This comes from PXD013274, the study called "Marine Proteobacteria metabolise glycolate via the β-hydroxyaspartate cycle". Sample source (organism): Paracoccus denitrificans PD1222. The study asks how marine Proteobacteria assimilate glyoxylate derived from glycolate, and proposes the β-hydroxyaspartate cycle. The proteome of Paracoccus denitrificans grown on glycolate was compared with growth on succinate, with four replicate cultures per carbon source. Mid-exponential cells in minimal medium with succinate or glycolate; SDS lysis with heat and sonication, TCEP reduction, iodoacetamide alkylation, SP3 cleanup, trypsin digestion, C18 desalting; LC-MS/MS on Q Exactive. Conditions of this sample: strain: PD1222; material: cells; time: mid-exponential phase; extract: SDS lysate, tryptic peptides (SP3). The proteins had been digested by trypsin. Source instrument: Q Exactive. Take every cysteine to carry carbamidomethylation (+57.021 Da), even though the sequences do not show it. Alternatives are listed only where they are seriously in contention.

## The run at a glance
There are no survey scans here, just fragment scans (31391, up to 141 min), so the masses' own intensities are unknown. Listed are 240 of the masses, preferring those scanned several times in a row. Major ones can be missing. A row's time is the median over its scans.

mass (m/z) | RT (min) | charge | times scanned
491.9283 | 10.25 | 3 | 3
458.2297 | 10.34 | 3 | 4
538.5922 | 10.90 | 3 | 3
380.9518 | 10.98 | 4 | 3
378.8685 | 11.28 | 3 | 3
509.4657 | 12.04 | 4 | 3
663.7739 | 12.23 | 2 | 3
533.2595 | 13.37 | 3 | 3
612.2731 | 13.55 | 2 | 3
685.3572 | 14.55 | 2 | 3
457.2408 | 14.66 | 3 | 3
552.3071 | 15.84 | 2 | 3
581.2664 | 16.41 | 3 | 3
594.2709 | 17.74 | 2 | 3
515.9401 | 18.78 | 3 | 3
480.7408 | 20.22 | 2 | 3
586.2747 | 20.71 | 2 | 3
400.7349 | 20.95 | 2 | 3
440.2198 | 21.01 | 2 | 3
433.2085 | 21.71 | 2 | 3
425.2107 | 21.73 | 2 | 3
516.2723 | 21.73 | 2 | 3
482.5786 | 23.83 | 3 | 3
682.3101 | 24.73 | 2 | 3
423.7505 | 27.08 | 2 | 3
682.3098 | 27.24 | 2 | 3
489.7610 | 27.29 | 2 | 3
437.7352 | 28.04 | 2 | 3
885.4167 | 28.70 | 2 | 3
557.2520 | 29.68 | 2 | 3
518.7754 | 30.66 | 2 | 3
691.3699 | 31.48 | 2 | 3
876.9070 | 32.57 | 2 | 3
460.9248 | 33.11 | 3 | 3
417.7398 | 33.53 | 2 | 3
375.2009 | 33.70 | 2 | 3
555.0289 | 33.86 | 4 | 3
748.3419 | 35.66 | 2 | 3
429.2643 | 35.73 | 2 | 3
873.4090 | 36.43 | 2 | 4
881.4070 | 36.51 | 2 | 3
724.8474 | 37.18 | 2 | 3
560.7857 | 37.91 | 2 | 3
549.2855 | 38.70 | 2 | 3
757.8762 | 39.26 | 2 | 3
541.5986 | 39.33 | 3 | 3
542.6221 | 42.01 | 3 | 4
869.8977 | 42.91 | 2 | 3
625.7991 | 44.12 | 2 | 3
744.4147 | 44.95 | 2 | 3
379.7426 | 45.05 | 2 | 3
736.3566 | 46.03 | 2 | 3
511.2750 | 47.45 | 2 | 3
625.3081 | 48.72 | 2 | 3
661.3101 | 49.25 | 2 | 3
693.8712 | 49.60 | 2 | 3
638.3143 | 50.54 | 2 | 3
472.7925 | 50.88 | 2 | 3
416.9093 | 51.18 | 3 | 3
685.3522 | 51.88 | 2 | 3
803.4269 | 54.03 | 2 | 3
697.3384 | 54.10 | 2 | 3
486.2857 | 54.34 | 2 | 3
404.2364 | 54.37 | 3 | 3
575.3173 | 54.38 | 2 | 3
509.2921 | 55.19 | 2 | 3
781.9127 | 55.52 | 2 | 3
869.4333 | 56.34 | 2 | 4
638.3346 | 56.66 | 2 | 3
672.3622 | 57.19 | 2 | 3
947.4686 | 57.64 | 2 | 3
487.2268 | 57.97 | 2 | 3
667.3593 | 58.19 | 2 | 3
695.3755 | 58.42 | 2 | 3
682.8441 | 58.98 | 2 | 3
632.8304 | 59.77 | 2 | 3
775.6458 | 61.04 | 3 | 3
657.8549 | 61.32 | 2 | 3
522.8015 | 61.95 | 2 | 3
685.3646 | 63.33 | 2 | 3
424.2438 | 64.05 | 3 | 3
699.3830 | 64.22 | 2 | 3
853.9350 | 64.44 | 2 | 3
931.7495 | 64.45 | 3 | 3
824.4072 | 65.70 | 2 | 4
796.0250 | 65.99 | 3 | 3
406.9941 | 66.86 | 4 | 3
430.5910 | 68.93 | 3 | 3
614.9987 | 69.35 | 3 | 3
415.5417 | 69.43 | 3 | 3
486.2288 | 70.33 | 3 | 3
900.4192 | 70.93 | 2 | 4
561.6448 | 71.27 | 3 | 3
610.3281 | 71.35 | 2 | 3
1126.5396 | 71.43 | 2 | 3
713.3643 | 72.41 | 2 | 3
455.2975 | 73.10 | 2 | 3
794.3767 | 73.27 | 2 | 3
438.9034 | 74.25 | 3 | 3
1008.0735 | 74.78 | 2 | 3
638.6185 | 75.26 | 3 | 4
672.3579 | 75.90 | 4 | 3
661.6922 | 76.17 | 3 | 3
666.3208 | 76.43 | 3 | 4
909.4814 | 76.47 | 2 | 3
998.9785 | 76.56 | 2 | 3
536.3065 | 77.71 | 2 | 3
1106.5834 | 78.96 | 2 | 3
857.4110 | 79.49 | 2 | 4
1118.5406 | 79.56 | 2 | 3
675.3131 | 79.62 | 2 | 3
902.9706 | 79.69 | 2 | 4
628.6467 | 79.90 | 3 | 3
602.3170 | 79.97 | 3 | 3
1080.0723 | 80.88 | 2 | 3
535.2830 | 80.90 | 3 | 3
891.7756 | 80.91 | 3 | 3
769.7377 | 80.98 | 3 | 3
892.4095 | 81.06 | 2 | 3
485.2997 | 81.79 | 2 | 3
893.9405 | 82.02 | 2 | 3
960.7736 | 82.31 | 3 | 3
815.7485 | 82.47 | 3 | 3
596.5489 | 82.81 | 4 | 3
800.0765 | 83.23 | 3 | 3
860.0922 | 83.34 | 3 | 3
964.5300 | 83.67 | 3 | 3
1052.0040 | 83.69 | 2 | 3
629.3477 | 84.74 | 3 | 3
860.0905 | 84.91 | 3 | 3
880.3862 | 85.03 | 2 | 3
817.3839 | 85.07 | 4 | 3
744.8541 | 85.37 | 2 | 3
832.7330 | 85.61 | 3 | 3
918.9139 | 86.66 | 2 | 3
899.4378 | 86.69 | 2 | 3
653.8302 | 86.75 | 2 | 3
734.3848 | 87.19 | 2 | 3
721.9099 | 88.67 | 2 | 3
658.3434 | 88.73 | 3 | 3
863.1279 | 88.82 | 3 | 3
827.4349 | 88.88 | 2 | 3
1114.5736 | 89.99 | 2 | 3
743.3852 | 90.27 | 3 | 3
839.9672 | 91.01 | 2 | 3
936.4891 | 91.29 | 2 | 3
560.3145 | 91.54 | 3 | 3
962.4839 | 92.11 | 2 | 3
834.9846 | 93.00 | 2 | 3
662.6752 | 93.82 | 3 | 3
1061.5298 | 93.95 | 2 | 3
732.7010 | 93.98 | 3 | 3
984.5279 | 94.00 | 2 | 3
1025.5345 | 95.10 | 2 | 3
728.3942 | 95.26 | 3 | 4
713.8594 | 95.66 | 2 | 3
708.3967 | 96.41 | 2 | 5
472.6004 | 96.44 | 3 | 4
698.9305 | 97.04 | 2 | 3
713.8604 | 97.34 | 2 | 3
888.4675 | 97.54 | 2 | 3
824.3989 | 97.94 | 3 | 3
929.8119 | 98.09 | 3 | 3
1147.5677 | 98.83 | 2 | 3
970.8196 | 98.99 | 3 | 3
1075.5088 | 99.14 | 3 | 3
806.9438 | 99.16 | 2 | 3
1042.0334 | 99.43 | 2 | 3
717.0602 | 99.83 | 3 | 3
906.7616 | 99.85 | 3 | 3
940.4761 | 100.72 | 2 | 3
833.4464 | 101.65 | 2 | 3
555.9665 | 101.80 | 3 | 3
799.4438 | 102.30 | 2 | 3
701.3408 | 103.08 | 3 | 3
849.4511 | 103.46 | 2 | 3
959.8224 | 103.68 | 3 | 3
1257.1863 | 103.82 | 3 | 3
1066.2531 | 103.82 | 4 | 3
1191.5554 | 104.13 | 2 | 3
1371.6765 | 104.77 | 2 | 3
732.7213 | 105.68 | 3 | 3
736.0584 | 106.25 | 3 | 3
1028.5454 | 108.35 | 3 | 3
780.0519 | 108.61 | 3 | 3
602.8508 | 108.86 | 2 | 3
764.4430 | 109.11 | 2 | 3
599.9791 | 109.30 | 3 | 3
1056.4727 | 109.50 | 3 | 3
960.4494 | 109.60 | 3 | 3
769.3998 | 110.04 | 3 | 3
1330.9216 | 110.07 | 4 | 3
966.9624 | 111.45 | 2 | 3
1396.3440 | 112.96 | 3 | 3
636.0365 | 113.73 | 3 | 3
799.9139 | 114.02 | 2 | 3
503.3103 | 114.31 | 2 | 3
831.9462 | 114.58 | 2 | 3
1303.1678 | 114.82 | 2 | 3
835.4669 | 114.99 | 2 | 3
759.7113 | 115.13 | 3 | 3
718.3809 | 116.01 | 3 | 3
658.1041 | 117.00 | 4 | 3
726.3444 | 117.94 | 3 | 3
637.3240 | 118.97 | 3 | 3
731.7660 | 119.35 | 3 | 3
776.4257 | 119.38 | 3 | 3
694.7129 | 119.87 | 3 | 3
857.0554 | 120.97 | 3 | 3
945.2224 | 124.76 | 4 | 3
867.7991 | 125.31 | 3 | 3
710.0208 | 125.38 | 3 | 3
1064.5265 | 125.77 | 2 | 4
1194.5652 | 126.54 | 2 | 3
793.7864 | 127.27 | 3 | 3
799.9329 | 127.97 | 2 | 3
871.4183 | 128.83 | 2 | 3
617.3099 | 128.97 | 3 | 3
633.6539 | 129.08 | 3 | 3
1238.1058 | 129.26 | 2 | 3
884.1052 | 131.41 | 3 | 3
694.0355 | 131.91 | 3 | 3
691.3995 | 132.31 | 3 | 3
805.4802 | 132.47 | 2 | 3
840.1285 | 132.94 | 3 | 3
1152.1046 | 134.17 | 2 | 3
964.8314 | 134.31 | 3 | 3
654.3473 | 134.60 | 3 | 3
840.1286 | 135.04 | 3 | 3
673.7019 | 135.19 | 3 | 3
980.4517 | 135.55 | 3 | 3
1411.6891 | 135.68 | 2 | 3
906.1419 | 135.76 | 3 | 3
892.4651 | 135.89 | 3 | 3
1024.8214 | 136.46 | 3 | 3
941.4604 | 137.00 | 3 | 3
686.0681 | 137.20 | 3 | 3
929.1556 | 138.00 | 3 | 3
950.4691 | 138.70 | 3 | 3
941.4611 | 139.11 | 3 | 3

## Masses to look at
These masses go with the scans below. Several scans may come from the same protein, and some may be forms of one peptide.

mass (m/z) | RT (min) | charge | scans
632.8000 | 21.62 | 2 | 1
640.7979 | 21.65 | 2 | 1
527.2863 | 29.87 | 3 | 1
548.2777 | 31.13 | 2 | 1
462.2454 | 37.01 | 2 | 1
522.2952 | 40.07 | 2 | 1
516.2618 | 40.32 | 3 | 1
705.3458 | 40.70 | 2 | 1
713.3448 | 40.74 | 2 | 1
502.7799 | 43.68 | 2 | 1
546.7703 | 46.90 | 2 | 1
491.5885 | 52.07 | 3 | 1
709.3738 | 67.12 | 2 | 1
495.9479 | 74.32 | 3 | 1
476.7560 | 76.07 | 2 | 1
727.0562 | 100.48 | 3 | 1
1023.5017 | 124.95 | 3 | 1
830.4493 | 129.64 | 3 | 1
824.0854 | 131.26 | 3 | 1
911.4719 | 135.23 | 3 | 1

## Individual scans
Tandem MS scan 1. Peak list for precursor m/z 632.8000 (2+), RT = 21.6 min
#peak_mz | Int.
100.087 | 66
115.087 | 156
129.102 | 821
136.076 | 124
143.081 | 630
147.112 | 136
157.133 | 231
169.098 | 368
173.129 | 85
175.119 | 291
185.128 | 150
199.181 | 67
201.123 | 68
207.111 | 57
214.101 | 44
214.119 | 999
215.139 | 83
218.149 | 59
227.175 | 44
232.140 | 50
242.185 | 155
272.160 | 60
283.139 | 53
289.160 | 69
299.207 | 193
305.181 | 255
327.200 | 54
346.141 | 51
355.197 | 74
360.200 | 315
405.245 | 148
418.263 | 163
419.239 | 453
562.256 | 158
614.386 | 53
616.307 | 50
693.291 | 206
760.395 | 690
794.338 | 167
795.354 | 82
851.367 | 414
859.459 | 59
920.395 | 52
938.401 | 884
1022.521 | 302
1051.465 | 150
Suggested sequence: AAALSGTMSDQGR [high]
From: Tetratricopeptide TPR_2 repeat protein (Pden_0424, A1AZ44)
Peaks accounted for: {"115.087": "a2", "143.081": "b2", "157.133": "AL-CO internal", "173.129": "LS-CO internal", "175.119": "y1", "185.128": "AL internal", "201.123": "LS internal", "214.119": "b3", "232.140": "y2", "272.160": "ALS internal", "299.207": "a4", "327.200": "b4", "360.200": "y3", "562.256": "y5", "693.291": "y6", "794.338": "y7", "851.367": "y8", "920.395": "y9-H2O", "938.401": "y9"}

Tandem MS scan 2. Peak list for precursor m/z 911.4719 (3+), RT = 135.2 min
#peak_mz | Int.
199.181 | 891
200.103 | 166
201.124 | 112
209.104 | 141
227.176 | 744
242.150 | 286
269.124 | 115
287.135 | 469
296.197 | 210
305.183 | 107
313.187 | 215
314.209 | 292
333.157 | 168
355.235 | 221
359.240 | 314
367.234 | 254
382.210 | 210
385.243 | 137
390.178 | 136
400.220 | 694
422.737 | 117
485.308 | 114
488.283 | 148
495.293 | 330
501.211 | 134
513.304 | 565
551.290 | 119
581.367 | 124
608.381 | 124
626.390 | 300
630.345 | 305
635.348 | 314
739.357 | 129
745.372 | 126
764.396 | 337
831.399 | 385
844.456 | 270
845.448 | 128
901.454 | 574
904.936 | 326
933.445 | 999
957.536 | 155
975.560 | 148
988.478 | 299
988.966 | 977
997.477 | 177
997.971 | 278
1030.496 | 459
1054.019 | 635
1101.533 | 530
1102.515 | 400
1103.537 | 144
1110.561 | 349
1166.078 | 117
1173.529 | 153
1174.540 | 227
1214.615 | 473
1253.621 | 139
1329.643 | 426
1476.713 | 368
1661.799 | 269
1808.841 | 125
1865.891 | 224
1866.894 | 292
Suggested sequence: LLSAQLLQGFGQFDLAEHEFEALR [high]
From: Tetratricopeptide TPR_2 repeat protein (Pden_0424, A1AZ44)
Peaks accounted for: {"199.181": "a2", "200.103": "AQ internal", "201.124": "LS internal", "227.176": "b2", "242.150": "QL internal", "269.124": "SAQ-H2O internal", "287.135": "SAQ internal", "296.197": "b3-H2O", "313.187": "AQL internal", "314.209": "b3", "333.157": "QGF internal", "355.235": "QLL internal", "359.240": "y3", "367.234": "b4-H2O", "385.243": "b4", "390.178": "QGFG internal", "400.220": "LSAQ internal", "485.308": "a5", "488.283": "y4", "495.293": "b5-H2O", "513.304": "b5", "608.381": "b6-H2O", "626.390": "b6", "635.348": "y5", "764.396": "y6", "831.399": "y14++", "901.454": "y7", "904.936": "y15++", "933.445": "y16++", "988.478": "y17-H2O++", "988.966": "y17-NH3++", "997.477": "y17++", "997.971": "y17++ M+1", "1030.496": "y8", "1054.019": "y18++", "1101.533": "y9", "1110.561": "y19++", "1166.078": "y20-NH3++", "1214.615": "y10", "1253.621": "y22++", "1329.643": "y11", "1476.713": "y12", "1661.799": "y14", "1865.891": "y16", "1866.894": "y16 M+1"}

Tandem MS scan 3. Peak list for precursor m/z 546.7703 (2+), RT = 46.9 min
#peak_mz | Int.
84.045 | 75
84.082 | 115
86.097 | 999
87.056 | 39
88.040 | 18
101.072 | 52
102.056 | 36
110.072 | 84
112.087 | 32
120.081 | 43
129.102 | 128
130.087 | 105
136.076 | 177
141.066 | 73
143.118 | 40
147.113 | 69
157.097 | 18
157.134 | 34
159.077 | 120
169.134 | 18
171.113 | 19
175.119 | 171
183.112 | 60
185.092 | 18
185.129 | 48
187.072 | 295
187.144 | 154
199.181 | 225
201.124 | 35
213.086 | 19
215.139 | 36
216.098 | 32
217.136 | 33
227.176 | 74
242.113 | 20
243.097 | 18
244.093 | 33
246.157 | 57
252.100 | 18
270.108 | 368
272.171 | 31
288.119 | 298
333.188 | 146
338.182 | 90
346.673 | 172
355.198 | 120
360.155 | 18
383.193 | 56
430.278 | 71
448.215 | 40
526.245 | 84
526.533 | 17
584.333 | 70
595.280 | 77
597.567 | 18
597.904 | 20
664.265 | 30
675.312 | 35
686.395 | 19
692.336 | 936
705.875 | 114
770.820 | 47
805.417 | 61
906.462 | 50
Suggested sequence: GETLPFDSAR [high]
From: Tetratricopeptide TPR_2 repeat protein (Pden_0424, A1AZ44)
Peaks accounted for: {"84.045": "immonium E-H2O", "86.097": "immonium L/I", "88.040": "immonium D", "102.056": "immonium E", "112.087": "immonium R-NH3", "120.081": "immonium F", "159.077": "a2", "175.119": "y1", "187.072": "b2", "187.144": "TL-CO internal", "215.139": "TL internal", "246.157": "y2", "270.108": "b3-H2O", "288.119": "b3", "333.188": "y3", "346.673": "y6++", "360.155": "PFD internal", "383.193": "b4-H2O", "448.215": "y4", "595.280": "y5", "675.312": "y6-NH3", "692.336": "y6", "805.417": "y7", "906.462": "y8"}

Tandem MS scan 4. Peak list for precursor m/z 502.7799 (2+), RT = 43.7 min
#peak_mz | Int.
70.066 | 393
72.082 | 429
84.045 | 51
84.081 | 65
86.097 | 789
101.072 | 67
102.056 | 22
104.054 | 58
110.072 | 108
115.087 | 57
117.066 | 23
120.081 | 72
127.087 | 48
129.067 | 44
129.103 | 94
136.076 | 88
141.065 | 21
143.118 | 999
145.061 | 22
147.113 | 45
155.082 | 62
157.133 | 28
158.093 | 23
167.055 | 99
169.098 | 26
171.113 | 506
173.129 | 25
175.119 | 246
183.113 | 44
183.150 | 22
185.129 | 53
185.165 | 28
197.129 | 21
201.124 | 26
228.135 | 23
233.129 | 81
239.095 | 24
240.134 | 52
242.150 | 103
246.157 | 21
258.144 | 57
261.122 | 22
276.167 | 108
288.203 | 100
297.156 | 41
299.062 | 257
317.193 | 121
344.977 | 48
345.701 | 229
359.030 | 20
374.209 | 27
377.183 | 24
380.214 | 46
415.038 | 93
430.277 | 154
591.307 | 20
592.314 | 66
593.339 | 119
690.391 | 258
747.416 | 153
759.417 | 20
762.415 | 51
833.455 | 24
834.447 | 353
Suggested sequence: GLSGPYLAAR [high]
From: Tetratricopeptide TPR_2 repeat protein (Pden_0424, A1AZ44)
Peaks accounted for: {"70.066": "immonium P", "86.097": "immonium L/I", "117.066": "SG-CO internal", "127.087": "GP-CO internal", "136.076": "immonium Y", "143.118": "a2", "145.061": "SG internal", "155.082": "GP internal", "157.133": "LA-CO internal", "158.093": "y1-NH3", "171.113": "b2", "173.129": "LS-CO internal", "175.119": "y1", "183.113": "LS-H2O internal", "185.129": "LA internal", "201.124": "LS internal", "233.129": "PY-CO internal", "240.134": "b3-H2O", "246.157": "y2", "258.144": "b3", "261.122": "PY internal", "297.156": "b4-H2O", "317.193": "y3", "345.701": "y6++", "374.209": "y7++", "430.277": "y4", "593.339": "y5", "690.391": "y6", "747.416": "y7", "834.447": "y8"}

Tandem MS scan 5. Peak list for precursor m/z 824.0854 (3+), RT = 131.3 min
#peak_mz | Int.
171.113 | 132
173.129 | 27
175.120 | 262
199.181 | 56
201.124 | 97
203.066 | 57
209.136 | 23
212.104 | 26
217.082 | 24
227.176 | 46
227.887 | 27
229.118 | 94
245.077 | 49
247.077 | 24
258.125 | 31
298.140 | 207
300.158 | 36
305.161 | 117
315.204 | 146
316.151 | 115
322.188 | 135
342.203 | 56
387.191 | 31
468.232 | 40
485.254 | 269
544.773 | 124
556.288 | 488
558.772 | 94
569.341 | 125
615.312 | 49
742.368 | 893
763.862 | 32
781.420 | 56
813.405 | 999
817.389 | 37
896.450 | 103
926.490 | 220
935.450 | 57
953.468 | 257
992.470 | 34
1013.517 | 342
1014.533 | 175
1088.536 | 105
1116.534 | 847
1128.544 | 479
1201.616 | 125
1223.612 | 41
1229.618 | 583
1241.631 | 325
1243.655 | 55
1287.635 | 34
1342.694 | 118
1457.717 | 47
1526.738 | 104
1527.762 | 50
Suggested sequence: AVELRPDDGYILDSLAWAYFR [high]
From: Tetratricopeptide TPR_2 repeat protein (Pden_0424, A1AZ44)
Peaks accounted for: {"171.113": "b2", "173.129": "SL-CO internal", "175.120": "y1", "199.181": "IL-CO internal", "201.124": "SL internal", "203.066": "DS internal", "227.176": "IL internal", "229.118": "VE internal", "258.125": "AW internal", "298.140": "LDS-H2O internal", "300.158": "b3", "305.161": "y2-NH3", "316.151": "LDS internal", "322.188": "y2", "342.203": "VEL internal", "387.191": "DSLA internal", "485.254": "y3", "556.288": "y4", "558.772": "b10++", "569.341": "b5", "615.312": "b11++", "742.368": "y5", "781.420": "b7", "813.405": "y6", "896.450": "b8", "926.490": "y7", "935.450": "b9-H2O", "953.468": "b9", "1013.517": "y8", "1088.536": "a10", "1116.534": "b10", "1128.544": "y9", "1201.616": "a11", "1223.612": "y10-H2O", "1229.618": "b11", "1241.631": "y10", "1342.694": "b12", "1457.717": "b13", "1526.738": "b14-H2O"}

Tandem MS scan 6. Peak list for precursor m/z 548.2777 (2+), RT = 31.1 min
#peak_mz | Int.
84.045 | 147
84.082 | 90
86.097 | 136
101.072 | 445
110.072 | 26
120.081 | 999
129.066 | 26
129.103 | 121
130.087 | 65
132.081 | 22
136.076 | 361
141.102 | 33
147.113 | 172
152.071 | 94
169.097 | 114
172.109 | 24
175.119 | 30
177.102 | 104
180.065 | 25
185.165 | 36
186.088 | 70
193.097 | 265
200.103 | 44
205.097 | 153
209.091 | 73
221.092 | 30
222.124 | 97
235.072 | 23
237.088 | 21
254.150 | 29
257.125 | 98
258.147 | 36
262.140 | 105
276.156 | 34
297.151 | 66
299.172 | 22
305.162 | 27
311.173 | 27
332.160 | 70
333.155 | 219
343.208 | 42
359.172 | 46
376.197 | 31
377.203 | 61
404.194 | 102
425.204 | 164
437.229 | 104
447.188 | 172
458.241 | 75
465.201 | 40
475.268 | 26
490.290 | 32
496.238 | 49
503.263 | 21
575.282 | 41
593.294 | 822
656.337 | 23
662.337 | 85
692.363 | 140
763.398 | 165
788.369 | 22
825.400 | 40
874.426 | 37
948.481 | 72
Suggested sequence: FGQAVPAYDK [high]
From: Tetratricopeptide TPR_2 repeat protein (Pden_0424, A1AZ44)
Peaks accounted for: {"84.045": "immonium Q-NH3", "84.082": "immonium K-NH3", "101.072": "immonium Q", "120.081": "immonium F", "129.103": "y1-H2O", "130.087": "y1-NH3", "136.076": "immonium Y", "141.102": "PA-CO internal", "147.113": "y1", "169.097": "PA internal", "172.109": "QA-CO internal", "177.102": "a2", "186.088": "GQ internal", "200.103": "QA internal", "205.097": "b2", "257.125": "GQA internal", "262.140": "y2", "297.151": "y5++", "299.172": "QAV internal", "305.162": "a3", "332.160": "PAY internal", "333.155": "b3", "376.197": "a4", "404.194": "b4", "425.204": "y3", "437.229": "y8-H2O++", "447.188": "PAYD internal", "475.268": "a5", "496.238": "y4", "503.263": "b5", "575.282": "y5-H2O", "593.294": "y5", "692.363": "y6", "763.398": "y7", "874.426": "y8-NH3", "948.481": "y9"}

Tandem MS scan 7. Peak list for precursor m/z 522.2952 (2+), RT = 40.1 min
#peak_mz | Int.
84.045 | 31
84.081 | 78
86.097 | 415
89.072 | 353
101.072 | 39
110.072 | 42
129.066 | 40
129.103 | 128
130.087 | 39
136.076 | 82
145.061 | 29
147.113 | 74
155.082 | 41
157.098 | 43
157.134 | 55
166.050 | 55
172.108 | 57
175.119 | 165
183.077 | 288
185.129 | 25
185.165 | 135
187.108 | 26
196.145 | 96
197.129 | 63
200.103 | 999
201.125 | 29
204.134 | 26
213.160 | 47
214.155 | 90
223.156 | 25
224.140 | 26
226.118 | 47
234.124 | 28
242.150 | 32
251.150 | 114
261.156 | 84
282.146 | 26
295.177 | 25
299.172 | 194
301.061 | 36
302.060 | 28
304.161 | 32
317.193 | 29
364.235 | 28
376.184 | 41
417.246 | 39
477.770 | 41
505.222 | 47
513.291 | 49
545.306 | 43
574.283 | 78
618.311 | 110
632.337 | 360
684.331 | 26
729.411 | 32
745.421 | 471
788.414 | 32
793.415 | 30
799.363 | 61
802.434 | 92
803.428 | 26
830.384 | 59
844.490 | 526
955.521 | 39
Suggested sequence: AQVLSQLER [high]
From: Tetratricopeptide TPR_2 repeat protein (Pden_0424, A1AZ44)
Peaks accounted for: {"84.045": "immonium E-H2O", "86.097": "immonium L/I", "101.072": "immonium Q", "172.108": "a2", "175.119": "y1", "183.077": "b2-NH3", "185.165": "VL-CO internal", "200.103": "b2", "201.125": "LS internal", "213.160": "VL internal", "214.155": "QL-CO internal", "242.150": "QL internal", "282.146": "b3-NH3", "299.172": "b3", "304.161": "y2", "417.246": "y3", "477.770": "y8-H2O++", "513.291": "precursor-H2O++", "545.306": "y4", "632.337": "y5", "745.421": "y6", "844.490": "y7", "955.521": "y8-NH3"}

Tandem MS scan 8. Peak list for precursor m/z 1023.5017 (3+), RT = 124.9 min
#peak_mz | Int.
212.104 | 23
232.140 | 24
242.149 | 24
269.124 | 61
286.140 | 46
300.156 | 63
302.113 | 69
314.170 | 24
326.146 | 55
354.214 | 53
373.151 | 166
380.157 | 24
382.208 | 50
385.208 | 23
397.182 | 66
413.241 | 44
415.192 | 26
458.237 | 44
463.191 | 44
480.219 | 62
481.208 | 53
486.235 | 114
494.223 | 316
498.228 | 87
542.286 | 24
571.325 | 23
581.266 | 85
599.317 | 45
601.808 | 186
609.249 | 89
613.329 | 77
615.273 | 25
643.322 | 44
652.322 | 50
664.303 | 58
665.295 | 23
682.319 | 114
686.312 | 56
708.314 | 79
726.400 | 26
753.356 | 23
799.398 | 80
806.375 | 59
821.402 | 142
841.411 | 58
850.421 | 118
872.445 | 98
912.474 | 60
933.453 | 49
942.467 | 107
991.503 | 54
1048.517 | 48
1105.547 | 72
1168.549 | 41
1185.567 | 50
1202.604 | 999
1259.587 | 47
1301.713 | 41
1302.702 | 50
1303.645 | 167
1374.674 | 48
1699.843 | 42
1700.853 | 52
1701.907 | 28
Suggested sequence: WDALIEAIDSAPSPGGNATPGGGILVDGMMR [high]
From: Tetratricopeptide TPR_2 repeat protein (Pden_0424, A1AZ44)
Peaks accounted for: {"212.104": "PGG internal", "269.124": "PGGG internal", "300.156": "DAL internal", "302.113": "b2", "314.170": "IEA internal", "326.146": "PGGN internal", "373.151": "b3", "382.208": "PGGGI internal", "385.208": "LVDG internal", "397.182": "PGGNA internal", "413.241": "DALI internal", "458.237": "a4", "486.235": "b4", "494.223": "y4", "498.228": "PGGNAT internal", "571.325": "a5", "599.317": "b5", "601.808": "y12++", "609.249": "y5", "643.322": "y13-H2O++", "652.322": "y13++", "708.314": "y6", "799.398": "b7", "821.402": "y7", "841.411": "y18-H2O++", "850.421": "y18++", "912.474": "b8", "933.453": "y20-H2O++", "942.467": "y20++", "991.503": "y9", "1048.517": "y10", "1105.547": "y11", "1185.567": "b11", "1202.604": "y12", "1303.645": "y13", "1374.674": "y14", "1699.843": "y18", "1700.853": "y18 M+1"}

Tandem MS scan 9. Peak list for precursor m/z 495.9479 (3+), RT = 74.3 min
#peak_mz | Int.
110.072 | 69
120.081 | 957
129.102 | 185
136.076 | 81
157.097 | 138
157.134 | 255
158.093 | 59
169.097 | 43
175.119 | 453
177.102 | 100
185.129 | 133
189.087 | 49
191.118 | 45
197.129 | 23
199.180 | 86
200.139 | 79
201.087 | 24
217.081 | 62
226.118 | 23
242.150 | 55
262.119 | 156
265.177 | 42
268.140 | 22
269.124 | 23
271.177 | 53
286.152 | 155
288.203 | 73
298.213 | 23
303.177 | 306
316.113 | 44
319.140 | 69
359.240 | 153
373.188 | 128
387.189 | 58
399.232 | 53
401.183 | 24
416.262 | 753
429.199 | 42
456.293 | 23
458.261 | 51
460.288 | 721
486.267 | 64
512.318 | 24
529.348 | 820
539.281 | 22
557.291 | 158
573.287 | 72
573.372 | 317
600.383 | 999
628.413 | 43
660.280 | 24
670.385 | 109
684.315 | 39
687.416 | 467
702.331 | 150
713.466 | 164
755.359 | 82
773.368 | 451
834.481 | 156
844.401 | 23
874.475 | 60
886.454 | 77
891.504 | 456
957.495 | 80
Suggested sequence: SEKLDEALALIQR [high]
From: Tetratricopeptide TPR_2 repeat protein (Pden_0424, A1AZ44)
Peaks accounted for: {"157.134": "AL-CO internal", "158.093": "y1-NH3", "175.119": "y1", "185.129": "AL internal", "189.087": "a2", "201.087": "EA internal", "217.081": "b2", "242.150": "IQ internal", "265.177": "y4++", "286.152": "y2-NH3", "298.213": "LAL internal", "303.177": "y2", "316.113": "DEA internal", "387.189": "b7++", "399.232": "y3-NH3", "416.262": "y3", "429.199": "LDEA internal", "458.261": "b4", "512.318": "y4-NH3", "529.348": "y4", "573.287": "b5", "600.383": "y5", "684.315": "b6-H2O", "702.331": "b6", "713.466": "y6", "755.359": "b7-H2O", "773.368": "b7", "886.454": "b8", "957.495": "b9"}

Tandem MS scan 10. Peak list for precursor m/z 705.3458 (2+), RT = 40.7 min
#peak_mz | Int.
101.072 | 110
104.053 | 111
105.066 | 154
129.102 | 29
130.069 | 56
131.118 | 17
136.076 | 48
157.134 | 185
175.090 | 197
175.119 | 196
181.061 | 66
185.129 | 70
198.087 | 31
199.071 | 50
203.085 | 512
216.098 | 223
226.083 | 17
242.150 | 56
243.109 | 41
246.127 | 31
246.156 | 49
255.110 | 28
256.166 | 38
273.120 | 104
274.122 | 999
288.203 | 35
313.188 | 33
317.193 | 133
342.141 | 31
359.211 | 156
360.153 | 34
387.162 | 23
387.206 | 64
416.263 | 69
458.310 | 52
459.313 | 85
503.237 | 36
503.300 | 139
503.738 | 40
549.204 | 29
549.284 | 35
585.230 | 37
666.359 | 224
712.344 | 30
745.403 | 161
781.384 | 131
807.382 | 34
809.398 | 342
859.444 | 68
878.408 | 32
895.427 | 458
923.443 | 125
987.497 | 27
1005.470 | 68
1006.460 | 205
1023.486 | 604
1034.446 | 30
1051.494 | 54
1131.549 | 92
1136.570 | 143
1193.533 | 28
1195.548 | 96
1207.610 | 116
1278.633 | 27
Suggested sequence: MAAIQNDYSVAAR [high]
From: Tetratricopeptide TPR_2 repeat protein (Pden_0424, A1AZ44)
Peaks accounted for: {"101.072": "immonium Q", "104.053": "immonium M", "136.076": "immonium Y", "157.134": "AI-CO internal", "175.090": "a2", "175.119": "y1", "185.129": "AI internal", "203.085": "b2", "242.150": "IQ internal", "243.109": "QN internal", "246.127": "a3", "246.156": "y2", "256.166": "AAI internal", "274.122": "b3", "313.188": "AIQ internal", "317.193": "y3", "359.211": "a4", "387.206": "b4", "416.263": "y4", "503.237": "y9-H2O++", "503.300": "y5", "503.738": "y9-NH3++", "666.359": "y6", "781.384": "y7", "878.408": "y8-NH3", "895.427": "y8", "1005.470": "y9-H2O", "1006.460": "y9-NH3", "1023.486": "y9", "1136.570": "y10", "1207.610": "y11"}
Likely also present: SQGSQNPYNM[+15.9949]IR/2 at m/z 705.82, with b2 216.098, b3 273.120, y2 288.203, b4 360.153, y4 549.284, y5 712.344, y6 809.398, y7 923.443, y8 1051.494, y10 1195.548

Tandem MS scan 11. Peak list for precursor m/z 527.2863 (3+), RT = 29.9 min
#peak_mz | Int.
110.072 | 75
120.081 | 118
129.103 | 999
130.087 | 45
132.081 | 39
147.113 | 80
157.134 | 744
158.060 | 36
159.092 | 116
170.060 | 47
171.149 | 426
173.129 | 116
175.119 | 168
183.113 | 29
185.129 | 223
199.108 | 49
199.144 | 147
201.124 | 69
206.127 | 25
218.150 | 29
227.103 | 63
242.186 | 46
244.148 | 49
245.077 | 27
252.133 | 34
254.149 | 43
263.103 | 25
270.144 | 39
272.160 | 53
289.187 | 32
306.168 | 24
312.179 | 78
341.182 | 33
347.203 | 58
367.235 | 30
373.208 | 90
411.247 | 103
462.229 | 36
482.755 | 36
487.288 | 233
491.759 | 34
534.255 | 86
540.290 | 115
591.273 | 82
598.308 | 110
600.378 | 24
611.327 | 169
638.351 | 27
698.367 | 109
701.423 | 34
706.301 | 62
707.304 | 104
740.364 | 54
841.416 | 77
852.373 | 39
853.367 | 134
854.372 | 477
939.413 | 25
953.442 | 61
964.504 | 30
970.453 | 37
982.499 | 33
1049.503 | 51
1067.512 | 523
Suggested sequence: ALSLKPETEAEVHR [high]
From: Tetratricopeptide TPR_2 repeat protein (Pden_0424, A1AZ44)
Peaks accounted for: {"110.072": "immonium H", "157.134": "a2", "173.129": "LS-CO internal", "175.119": "y1", "183.113": "LS-H2O internal", "185.129": "b2", "199.108": "PE-CO internal", "201.124": "LS internal", "206.127": "y3++", "227.103": "PE internal", "242.186": "LK internal", "254.149": "b3-H2O", "272.160": "b3", "306.168": "y5++", "312.179": "y2", "367.235": "b4-H2O", "411.247": "y3", "534.255": "y9++", "540.290": "y4", "598.308": "y10++", "611.327": "y5", "698.367": "y12++", "740.364": "y6", "841.416": "y7", "953.442": "y8-NH3", "970.453": "y8", "1049.503": "y9-H2O", "1067.512": "y9"}

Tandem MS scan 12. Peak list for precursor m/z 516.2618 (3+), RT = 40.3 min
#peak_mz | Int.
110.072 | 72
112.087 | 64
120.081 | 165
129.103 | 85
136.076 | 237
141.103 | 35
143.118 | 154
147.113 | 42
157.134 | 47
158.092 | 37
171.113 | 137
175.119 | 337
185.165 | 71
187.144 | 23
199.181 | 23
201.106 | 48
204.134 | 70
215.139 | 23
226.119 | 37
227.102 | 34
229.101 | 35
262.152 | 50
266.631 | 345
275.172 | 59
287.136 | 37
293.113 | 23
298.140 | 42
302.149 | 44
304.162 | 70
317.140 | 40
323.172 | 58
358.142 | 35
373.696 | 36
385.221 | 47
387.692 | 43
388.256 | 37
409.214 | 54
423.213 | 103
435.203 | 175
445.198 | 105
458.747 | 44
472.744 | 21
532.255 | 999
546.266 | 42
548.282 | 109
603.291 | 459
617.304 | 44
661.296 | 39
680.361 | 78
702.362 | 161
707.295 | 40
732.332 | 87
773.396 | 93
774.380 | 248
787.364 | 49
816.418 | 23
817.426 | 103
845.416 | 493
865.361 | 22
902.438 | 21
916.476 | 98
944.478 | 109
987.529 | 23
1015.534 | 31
Suggested sequence: LDRYPEAVAPMER [high]
From: Tetratricopeptide TPR_2 repeat protein (Pden_0424, A1AZ44)
Peaks accounted for: {"112.087": "immonium R-NH3", "136.076": "immonium Y", "143.118": "AV-CO internal", "158.092": "y1-NH3", "171.113": "AV internal", "175.119": "y1", "201.106": "PM-CO internal", "227.102": "PE internal", "229.101": "PM internal", "266.631": "y4++", "287.136": "y2-NH3", "298.140": "PEA internal", "302.149": "y5++", "304.162": "y2", "323.172": "b5++", "358.142": "PME internal", "385.221": "b3", "387.692": "b6++", "423.213": "b7++", "435.203": "y3", "472.744": "b8++", "532.255": "y4", "546.266": "RYPE internal", "548.282": "b4", "603.291": "y5", "702.362": "y6", "773.396": "y7", "774.380": "b6", "817.426": "a7", "845.416": "b7", "902.438": "y8", "944.478": "b8", "987.529": "a9", "1015.534": "b9"}
Likely also present: RCQFDSAYELAGK/3 at m/z 515.58, with y1 147.113, y2 204.134, y3 275.172, b2 317.140, y4 388.256, b3 445.198, y6 680.361, b5 707.295, b7 865.361

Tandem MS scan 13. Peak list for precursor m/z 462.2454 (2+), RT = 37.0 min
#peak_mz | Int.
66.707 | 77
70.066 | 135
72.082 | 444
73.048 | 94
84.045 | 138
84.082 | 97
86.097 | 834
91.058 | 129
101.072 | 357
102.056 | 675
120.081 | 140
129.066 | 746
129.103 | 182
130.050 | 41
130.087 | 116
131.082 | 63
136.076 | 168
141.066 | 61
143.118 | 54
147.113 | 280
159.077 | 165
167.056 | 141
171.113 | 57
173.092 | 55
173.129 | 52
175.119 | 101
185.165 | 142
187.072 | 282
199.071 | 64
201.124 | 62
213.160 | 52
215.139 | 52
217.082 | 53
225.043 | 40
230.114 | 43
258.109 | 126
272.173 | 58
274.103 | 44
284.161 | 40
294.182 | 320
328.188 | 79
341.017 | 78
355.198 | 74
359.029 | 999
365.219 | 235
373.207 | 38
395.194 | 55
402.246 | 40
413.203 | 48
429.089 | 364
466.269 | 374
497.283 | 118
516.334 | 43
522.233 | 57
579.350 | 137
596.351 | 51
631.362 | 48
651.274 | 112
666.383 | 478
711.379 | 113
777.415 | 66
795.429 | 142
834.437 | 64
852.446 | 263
Suggested sequence: AGESLTAFK [high]
From: Tetratricopeptide TPR_2 repeat protein (Pden_0424, A1AZ44)
Peaks accounted for: {"84.045": "immonium E-H2O", "84.082": "immonium K-NH3", "86.097": "immonium L/I", "101.072": "a2", "102.056": "immonium E", "120.081": "immonium F", "129.066": "b2", "129.103": "y1-H2O", "130.087": "y1-NH3", "147.113": "y1", "159.077": "GE-CO internal", "173.092": "TA internal", "173.129": "SL-CO internal", "187.072": "GE internal", "199.071": "ES-H2O internal", "201.124": "SL internal", "215.139": "LT internal", "217.082": "ES internal", "230.114": "a3", "258.109": "b3", "274.103": "GES internal", "294.182": "y2", "365.219": "y3", "373.207": "SLTA internal", "466.269": "y4", "579.350": "y5", "666.383": "y6", "777.415": "y7-H2O", "795.429": "y7", "834.437": "y8-H2O", "852.446": "y8"}

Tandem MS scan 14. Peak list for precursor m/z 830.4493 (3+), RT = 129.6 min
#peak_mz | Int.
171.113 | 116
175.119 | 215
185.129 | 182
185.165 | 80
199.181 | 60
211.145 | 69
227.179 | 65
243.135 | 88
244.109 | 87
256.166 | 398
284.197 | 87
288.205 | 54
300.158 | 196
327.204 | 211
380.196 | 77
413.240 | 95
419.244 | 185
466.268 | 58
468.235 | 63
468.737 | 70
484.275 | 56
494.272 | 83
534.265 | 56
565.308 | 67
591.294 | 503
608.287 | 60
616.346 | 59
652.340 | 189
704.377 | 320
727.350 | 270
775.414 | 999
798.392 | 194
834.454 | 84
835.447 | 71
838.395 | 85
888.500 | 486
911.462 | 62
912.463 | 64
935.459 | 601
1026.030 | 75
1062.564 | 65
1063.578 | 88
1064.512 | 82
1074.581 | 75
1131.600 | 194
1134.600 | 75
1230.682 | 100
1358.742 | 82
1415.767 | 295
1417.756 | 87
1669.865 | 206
Suggested sequence: AALALTAAHPELAQGWIALGDMLR [high]
From: Tetratricopeptide TPR_2 repeat protein (Pden_0424, A1AZ44)
Peaks accounted for: {"171.113": "LG internal", "175.119": "y1", "185.129": "AL internal", "243.135": "EL internal", "244.109": "GW internal", "256.166": "b3", "288.205": "y2", "327.204": "b4", "419.244": "y3", "591.294": "y5", "704.377": "y6", "775.414": "y7", "835.447": "y15++", "888.500": "y8", "1074.581": "y9", "1131.600": "y10", "1230.682": "b13", "1358.742": "b14", "1415.767": "b15", "1669.865": "y15"}

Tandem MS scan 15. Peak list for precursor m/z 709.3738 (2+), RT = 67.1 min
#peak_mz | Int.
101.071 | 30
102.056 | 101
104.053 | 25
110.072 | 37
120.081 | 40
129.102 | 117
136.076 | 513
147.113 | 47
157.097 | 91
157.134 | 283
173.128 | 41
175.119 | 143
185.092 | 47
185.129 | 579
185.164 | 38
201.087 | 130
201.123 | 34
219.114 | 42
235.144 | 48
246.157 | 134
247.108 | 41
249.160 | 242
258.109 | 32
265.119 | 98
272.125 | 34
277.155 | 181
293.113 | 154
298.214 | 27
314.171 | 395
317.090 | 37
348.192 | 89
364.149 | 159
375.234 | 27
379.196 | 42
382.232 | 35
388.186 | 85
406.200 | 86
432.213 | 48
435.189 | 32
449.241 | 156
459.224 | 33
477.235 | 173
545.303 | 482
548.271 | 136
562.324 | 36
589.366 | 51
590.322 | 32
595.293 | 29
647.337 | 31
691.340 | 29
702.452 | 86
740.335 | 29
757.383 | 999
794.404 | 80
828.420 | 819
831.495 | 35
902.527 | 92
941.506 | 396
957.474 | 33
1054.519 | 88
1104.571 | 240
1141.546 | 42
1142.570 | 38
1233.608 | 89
Suggested sequence: LAEYLAPDLGEAR [fairly high]
From: Tetratricopeptide TPR_2 repeat protein (Pden_0424, A1AZ44)
Peaks accounted for: {"102.056": "immonium E", "136.076": "immonium Y", "157.134": "a2", "175.119": "y1", "185.129": "b2", "201.087": "AE internal", "246.157": "y2", "249.160": "YL-CO internal", "258.109": "GEA internal", "265.119": "EY-CO internal", "277.155": "YL internal", "293.113": "EY internal", "314.171": "b3", "348.192": "YLA internal", "364.149": "AEY internal", "379.196": "y7++", "406.200": "y8-NH3++", "449.241": "a4", "459.224": "b4-H2O", "477.235": "b4", "545.303": "y5", "562.324": "a5", "590.322": "b5", "757.383": "y7", "828.420": "y8", "941.506": "y9", "1104.571": "y10", "1233.608": "y11"}

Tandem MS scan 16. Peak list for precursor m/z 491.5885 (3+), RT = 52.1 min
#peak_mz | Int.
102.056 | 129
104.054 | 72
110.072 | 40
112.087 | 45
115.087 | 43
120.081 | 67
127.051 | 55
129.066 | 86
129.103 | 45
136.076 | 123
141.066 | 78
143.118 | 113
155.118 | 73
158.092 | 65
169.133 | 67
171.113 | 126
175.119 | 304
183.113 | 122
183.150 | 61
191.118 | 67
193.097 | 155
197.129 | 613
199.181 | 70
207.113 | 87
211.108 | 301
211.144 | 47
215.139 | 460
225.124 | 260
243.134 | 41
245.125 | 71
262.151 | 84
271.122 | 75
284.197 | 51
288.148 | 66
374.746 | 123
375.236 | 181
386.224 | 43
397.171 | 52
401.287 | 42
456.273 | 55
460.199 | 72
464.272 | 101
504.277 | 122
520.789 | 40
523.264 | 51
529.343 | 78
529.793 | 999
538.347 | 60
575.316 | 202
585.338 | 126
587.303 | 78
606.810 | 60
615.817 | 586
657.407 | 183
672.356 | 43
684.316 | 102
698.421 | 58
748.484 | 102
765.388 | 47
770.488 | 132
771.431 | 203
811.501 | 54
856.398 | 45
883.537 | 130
Suggested sequence: ELGDMRPVAELSR [high]
From: Tetratricopeptide TPR_2 repeat protein (Pden_0424, A1AZ44)
Peaks accounted for: {"102.056": "a1", "104.054": "immonium M", "112.087": "immonium R-NH3", "143.118": "LG-CO internal", "158.092": "y1-NH3", "169.133": "PV-CO internal", "171.113": "LG internal", "175.119": "y1", "197.129": "PV internal", "215.139": "a2", "225.124": "b2-H2O", "243.134": "b2", "245.125": "y2-NH3", "262.151": "y2", "288.148": "MR internal", "375.236": "y3", "386.224": "y7++", "397.171": "b4-H2O", "460.199": "GDMR internal", "464.272": "y8++", "504.277": "y4", "520.789": "y9-H2O++", "529.793": "y9++", "575.316": "y5", "587.303": "y10++", "606.810": "y11-H2O++", "615.817": "y11++", "672.356": "y12++", "684.316": "b6-H2O", "771.431": "y7"}

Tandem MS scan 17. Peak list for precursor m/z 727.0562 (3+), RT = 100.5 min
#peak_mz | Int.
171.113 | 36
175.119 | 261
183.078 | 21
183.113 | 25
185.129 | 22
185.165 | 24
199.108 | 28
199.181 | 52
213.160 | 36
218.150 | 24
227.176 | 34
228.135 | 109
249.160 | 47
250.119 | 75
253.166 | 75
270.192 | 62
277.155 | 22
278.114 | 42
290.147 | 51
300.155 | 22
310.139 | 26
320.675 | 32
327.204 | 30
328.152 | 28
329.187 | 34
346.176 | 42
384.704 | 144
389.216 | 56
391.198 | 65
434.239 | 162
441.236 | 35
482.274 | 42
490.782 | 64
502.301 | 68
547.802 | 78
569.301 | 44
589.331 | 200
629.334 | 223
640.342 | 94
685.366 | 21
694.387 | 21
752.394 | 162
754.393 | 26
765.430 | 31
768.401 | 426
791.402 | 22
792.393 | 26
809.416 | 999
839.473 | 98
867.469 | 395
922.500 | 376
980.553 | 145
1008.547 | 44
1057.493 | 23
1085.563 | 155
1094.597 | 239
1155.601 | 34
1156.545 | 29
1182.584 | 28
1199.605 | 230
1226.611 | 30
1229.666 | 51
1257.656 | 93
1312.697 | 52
Suggested sequence: IRPDSAQVLNYLGYSLVDR [high]
From: Tetratricopeptide TPR_2 repeat protein (Pden_0424, A1AZ44)
Peaks accounted for: {"171.113": "LG internal", "175.119": "y1", "185.165": "VL-CO internal", "213.160": "VL internal", "228.135": "QV internal", "249.160": "YL-CO internal", "250.119": "NY-CO internal", "253.166": "b2-NH3", "270.192": "b2", "277.155": "YL internal", "278.114": "NY internal", "290.147": "y2", "320.675": "b6++", "327.204": "VLN internal", "384.704": "b7++", "389.216": "y3", "391.198": "LNY internal", "434.239": "b8++", "482.274": "b4", "490.782": "b9++", "502.301": "y4", "547.802": "b10++", "569.301": "b5", "589.331": "y5", "629.334": "b11++", "640.342": "b6", "752.394": "y6", "768.401": "b7", "791.402": "y7-H2O", "792.393": "y7-NH3", "809.416": "y7", "839.473": "a8", "867.469": "b8", "922.500": "y8", "980.553": "b9", "1085.563": "y9", "1094.597": "b10", "1182.584": "y10-NH3", "1199.605": "y10", "1229.666": "a11", "1257.656": "b11", "1312.697": "y11"}

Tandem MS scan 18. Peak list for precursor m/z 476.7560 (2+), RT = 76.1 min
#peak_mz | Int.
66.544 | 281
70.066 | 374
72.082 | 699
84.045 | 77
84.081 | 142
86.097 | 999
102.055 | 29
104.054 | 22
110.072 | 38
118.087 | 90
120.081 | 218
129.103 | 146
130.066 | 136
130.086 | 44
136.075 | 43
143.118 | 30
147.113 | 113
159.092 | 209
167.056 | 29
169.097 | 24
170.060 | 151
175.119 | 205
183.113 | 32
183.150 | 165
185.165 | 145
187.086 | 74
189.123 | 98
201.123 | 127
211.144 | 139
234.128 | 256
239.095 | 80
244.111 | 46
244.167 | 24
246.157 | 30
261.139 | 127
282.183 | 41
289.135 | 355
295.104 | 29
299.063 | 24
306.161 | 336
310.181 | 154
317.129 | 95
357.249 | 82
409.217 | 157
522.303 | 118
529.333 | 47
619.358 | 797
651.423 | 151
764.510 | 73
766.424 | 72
Suggested sequence: WFPLYAR [high]
From: Tetratricopeptide TPR_2 repeat protein (Pden_0424, A1AZ44)
Peaks accounted for: {"70.066": "immonium P", "86.097": "immonium L/I", "120.081": "immonium F", "136.075": "immonium Y", "159.092": "immonium W", "175.119": "y1", "183.150": "PL-CO internal", "211.144": "PL internal", "246.157": "y2", "306.161": "a2", "310.181": "y5++", "409.217": "y3", "522.303": "y4", "619.358": "y5", "766.424": "y6"}

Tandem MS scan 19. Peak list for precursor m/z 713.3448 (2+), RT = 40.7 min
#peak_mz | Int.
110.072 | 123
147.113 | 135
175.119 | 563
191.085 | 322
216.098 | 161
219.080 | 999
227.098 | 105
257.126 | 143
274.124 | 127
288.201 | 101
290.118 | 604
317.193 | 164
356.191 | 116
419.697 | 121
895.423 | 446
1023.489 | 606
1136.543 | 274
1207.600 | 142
Relative to scan 10, this peptide measures about 16.00 Da heavier. The peaks in common include that scan's y1, y3, y8, y9 and y11. Moved by the same mass: scan 10's b2 to 219.080, b3 to 290.118.
Suggested sequence: M[+15.9949]AAIQNDYSVAAR [high]
From: Tetratricopeptide TPR_2 repeat protein (Pden_0424, A1AZ44)
Peaks accounted for: {"175.119": "y1", "191.085": "a2", "219.080": "b2", "290.118": "b3", "317.193": "y3", "356.191": "IQN internal", "895.423": "y8", "1023.489": "y9", "1207.600": "y11"}

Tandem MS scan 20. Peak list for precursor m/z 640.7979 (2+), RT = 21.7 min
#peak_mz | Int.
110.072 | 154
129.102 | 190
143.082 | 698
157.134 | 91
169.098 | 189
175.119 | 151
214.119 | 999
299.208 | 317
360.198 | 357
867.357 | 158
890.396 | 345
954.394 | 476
Compared with scan 1, the neutral mass is about 16.00 Da heavier. Shared peaks include scan 1's b2, b3, y1 and y3. Moved by the same mass: scan 1's y8 to 867.357, y9 to 954.394.
Suggested sequence: AAALSGTM[+15.9949]SDQGR [high]
From: Tetratricopeptide TPR_2 repeat protein (Pden_0424, A1AZ44)
Peaks accounted for: {"143.082": "b2", "175.119": "y1", "214.119": "b3", "360.198": "y3", "867.357": "y8", "890.396": "y9-CH4SO", "954.394": "y9"}

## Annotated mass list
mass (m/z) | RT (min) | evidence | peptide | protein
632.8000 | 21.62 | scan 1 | AAALSGTMSDQGR | Tetratricopeptide TPR_2 repeat protein (A1AZ44)
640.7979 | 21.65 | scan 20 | AAALSGTM[+15.9949]SDQGR | Tetratricopeptide TPR_2 repeat protein (A1AZ44)
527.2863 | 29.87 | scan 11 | ALSLKPETEAEVHR | Tetratricopeptide TPR_2 repeat protein (A1AZ44)
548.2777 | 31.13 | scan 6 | FGQAVPAYDK | Tetratricopeptide TPR_2 repeat protein (A1AZ44)
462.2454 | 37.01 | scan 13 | AGESLTAFK | Tetratricopeptide TPR_2 repeat protein (A1AZ44)
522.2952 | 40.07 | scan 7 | AQVLSQLER | Tetratricopeptide TPR_2 repeat protein (A1AZ44)
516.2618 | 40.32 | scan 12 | LDRYPEAVAPMER | Tetratricopeptide TPR_2 repeat protein (A1AZ44)
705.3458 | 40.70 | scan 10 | MAAIQNDYSVAAR | Tetratricopeptide TPR_2 repeat protein (A1AZ44)
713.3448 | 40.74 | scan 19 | M[+15.9949]AAIQNDYSVAAR | Tetratricopeptide TPR_2 repeat protein (A1AZ44)
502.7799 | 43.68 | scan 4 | GLSGPYLAAR | Tetratricopeptide TPR_2 repeat protein (A1AZ44)
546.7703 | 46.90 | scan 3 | GETLPFDSAR | Tetratricopeptide TPR_2 repeat protein (A1AZ44)
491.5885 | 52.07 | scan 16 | ELGDMRPVAELSR | Tetratricopeptide TPR_2 repeat protein (A1AZ44)
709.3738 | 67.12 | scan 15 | LAEYLAPDLGEAR | Tetratricopeptide TPR_2 repeat protein (A1AZ44)
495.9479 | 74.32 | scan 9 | SEKLDEALALIQR | Tetratricopeptide TPR_2 repeat protein (A1AZ44)
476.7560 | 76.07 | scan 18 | WFPLYAR | Tetratricopeptide TPR_2 repeat protein (A1AZ44)
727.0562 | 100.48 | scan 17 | IRPDSAQVLNYLGYSLVDR | Tetratricopeptide TPR_2 repeat protein (A1AZ44)
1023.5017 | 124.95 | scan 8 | WDALIEAIDSAPSPGGNATPGGGILVDGMMR | Tetratricopeptide TPR_2 repeat protein (A1AZ44)
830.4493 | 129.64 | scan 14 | AALALTAAHPELAQGWIALGDMLR | Tetratricopeptide TPR_2 repeat protein (A1AZ44)
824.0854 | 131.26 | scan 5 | AVELRPDDGYILDSLAWAYFR | Tetratricopeptide TPR_2 repeat protein (A1AZ44)
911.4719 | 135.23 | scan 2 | LLSAQLLQGFGQFDLAEHEFEALR | Tetratricopeptide TPR_2 repeat protein (A1AZ44)

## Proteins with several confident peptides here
- Scans 1, 2, 3, 4, 5, 6, 7, 8, 9, 10, 11, 12, 13, 14, 15, 16, 17, 18, 19 and 20: 18 peptides of Tetratricopeptide TPR_2 repeat protein (Pden_0424, A1AZ44). These scans cover residues 87-109, 141-153, 172-202, 212-220, 269-277, 307-316, 349-398, 414-437, 442-451, 465-471, 494-559 and 594-607 of its 642 residues.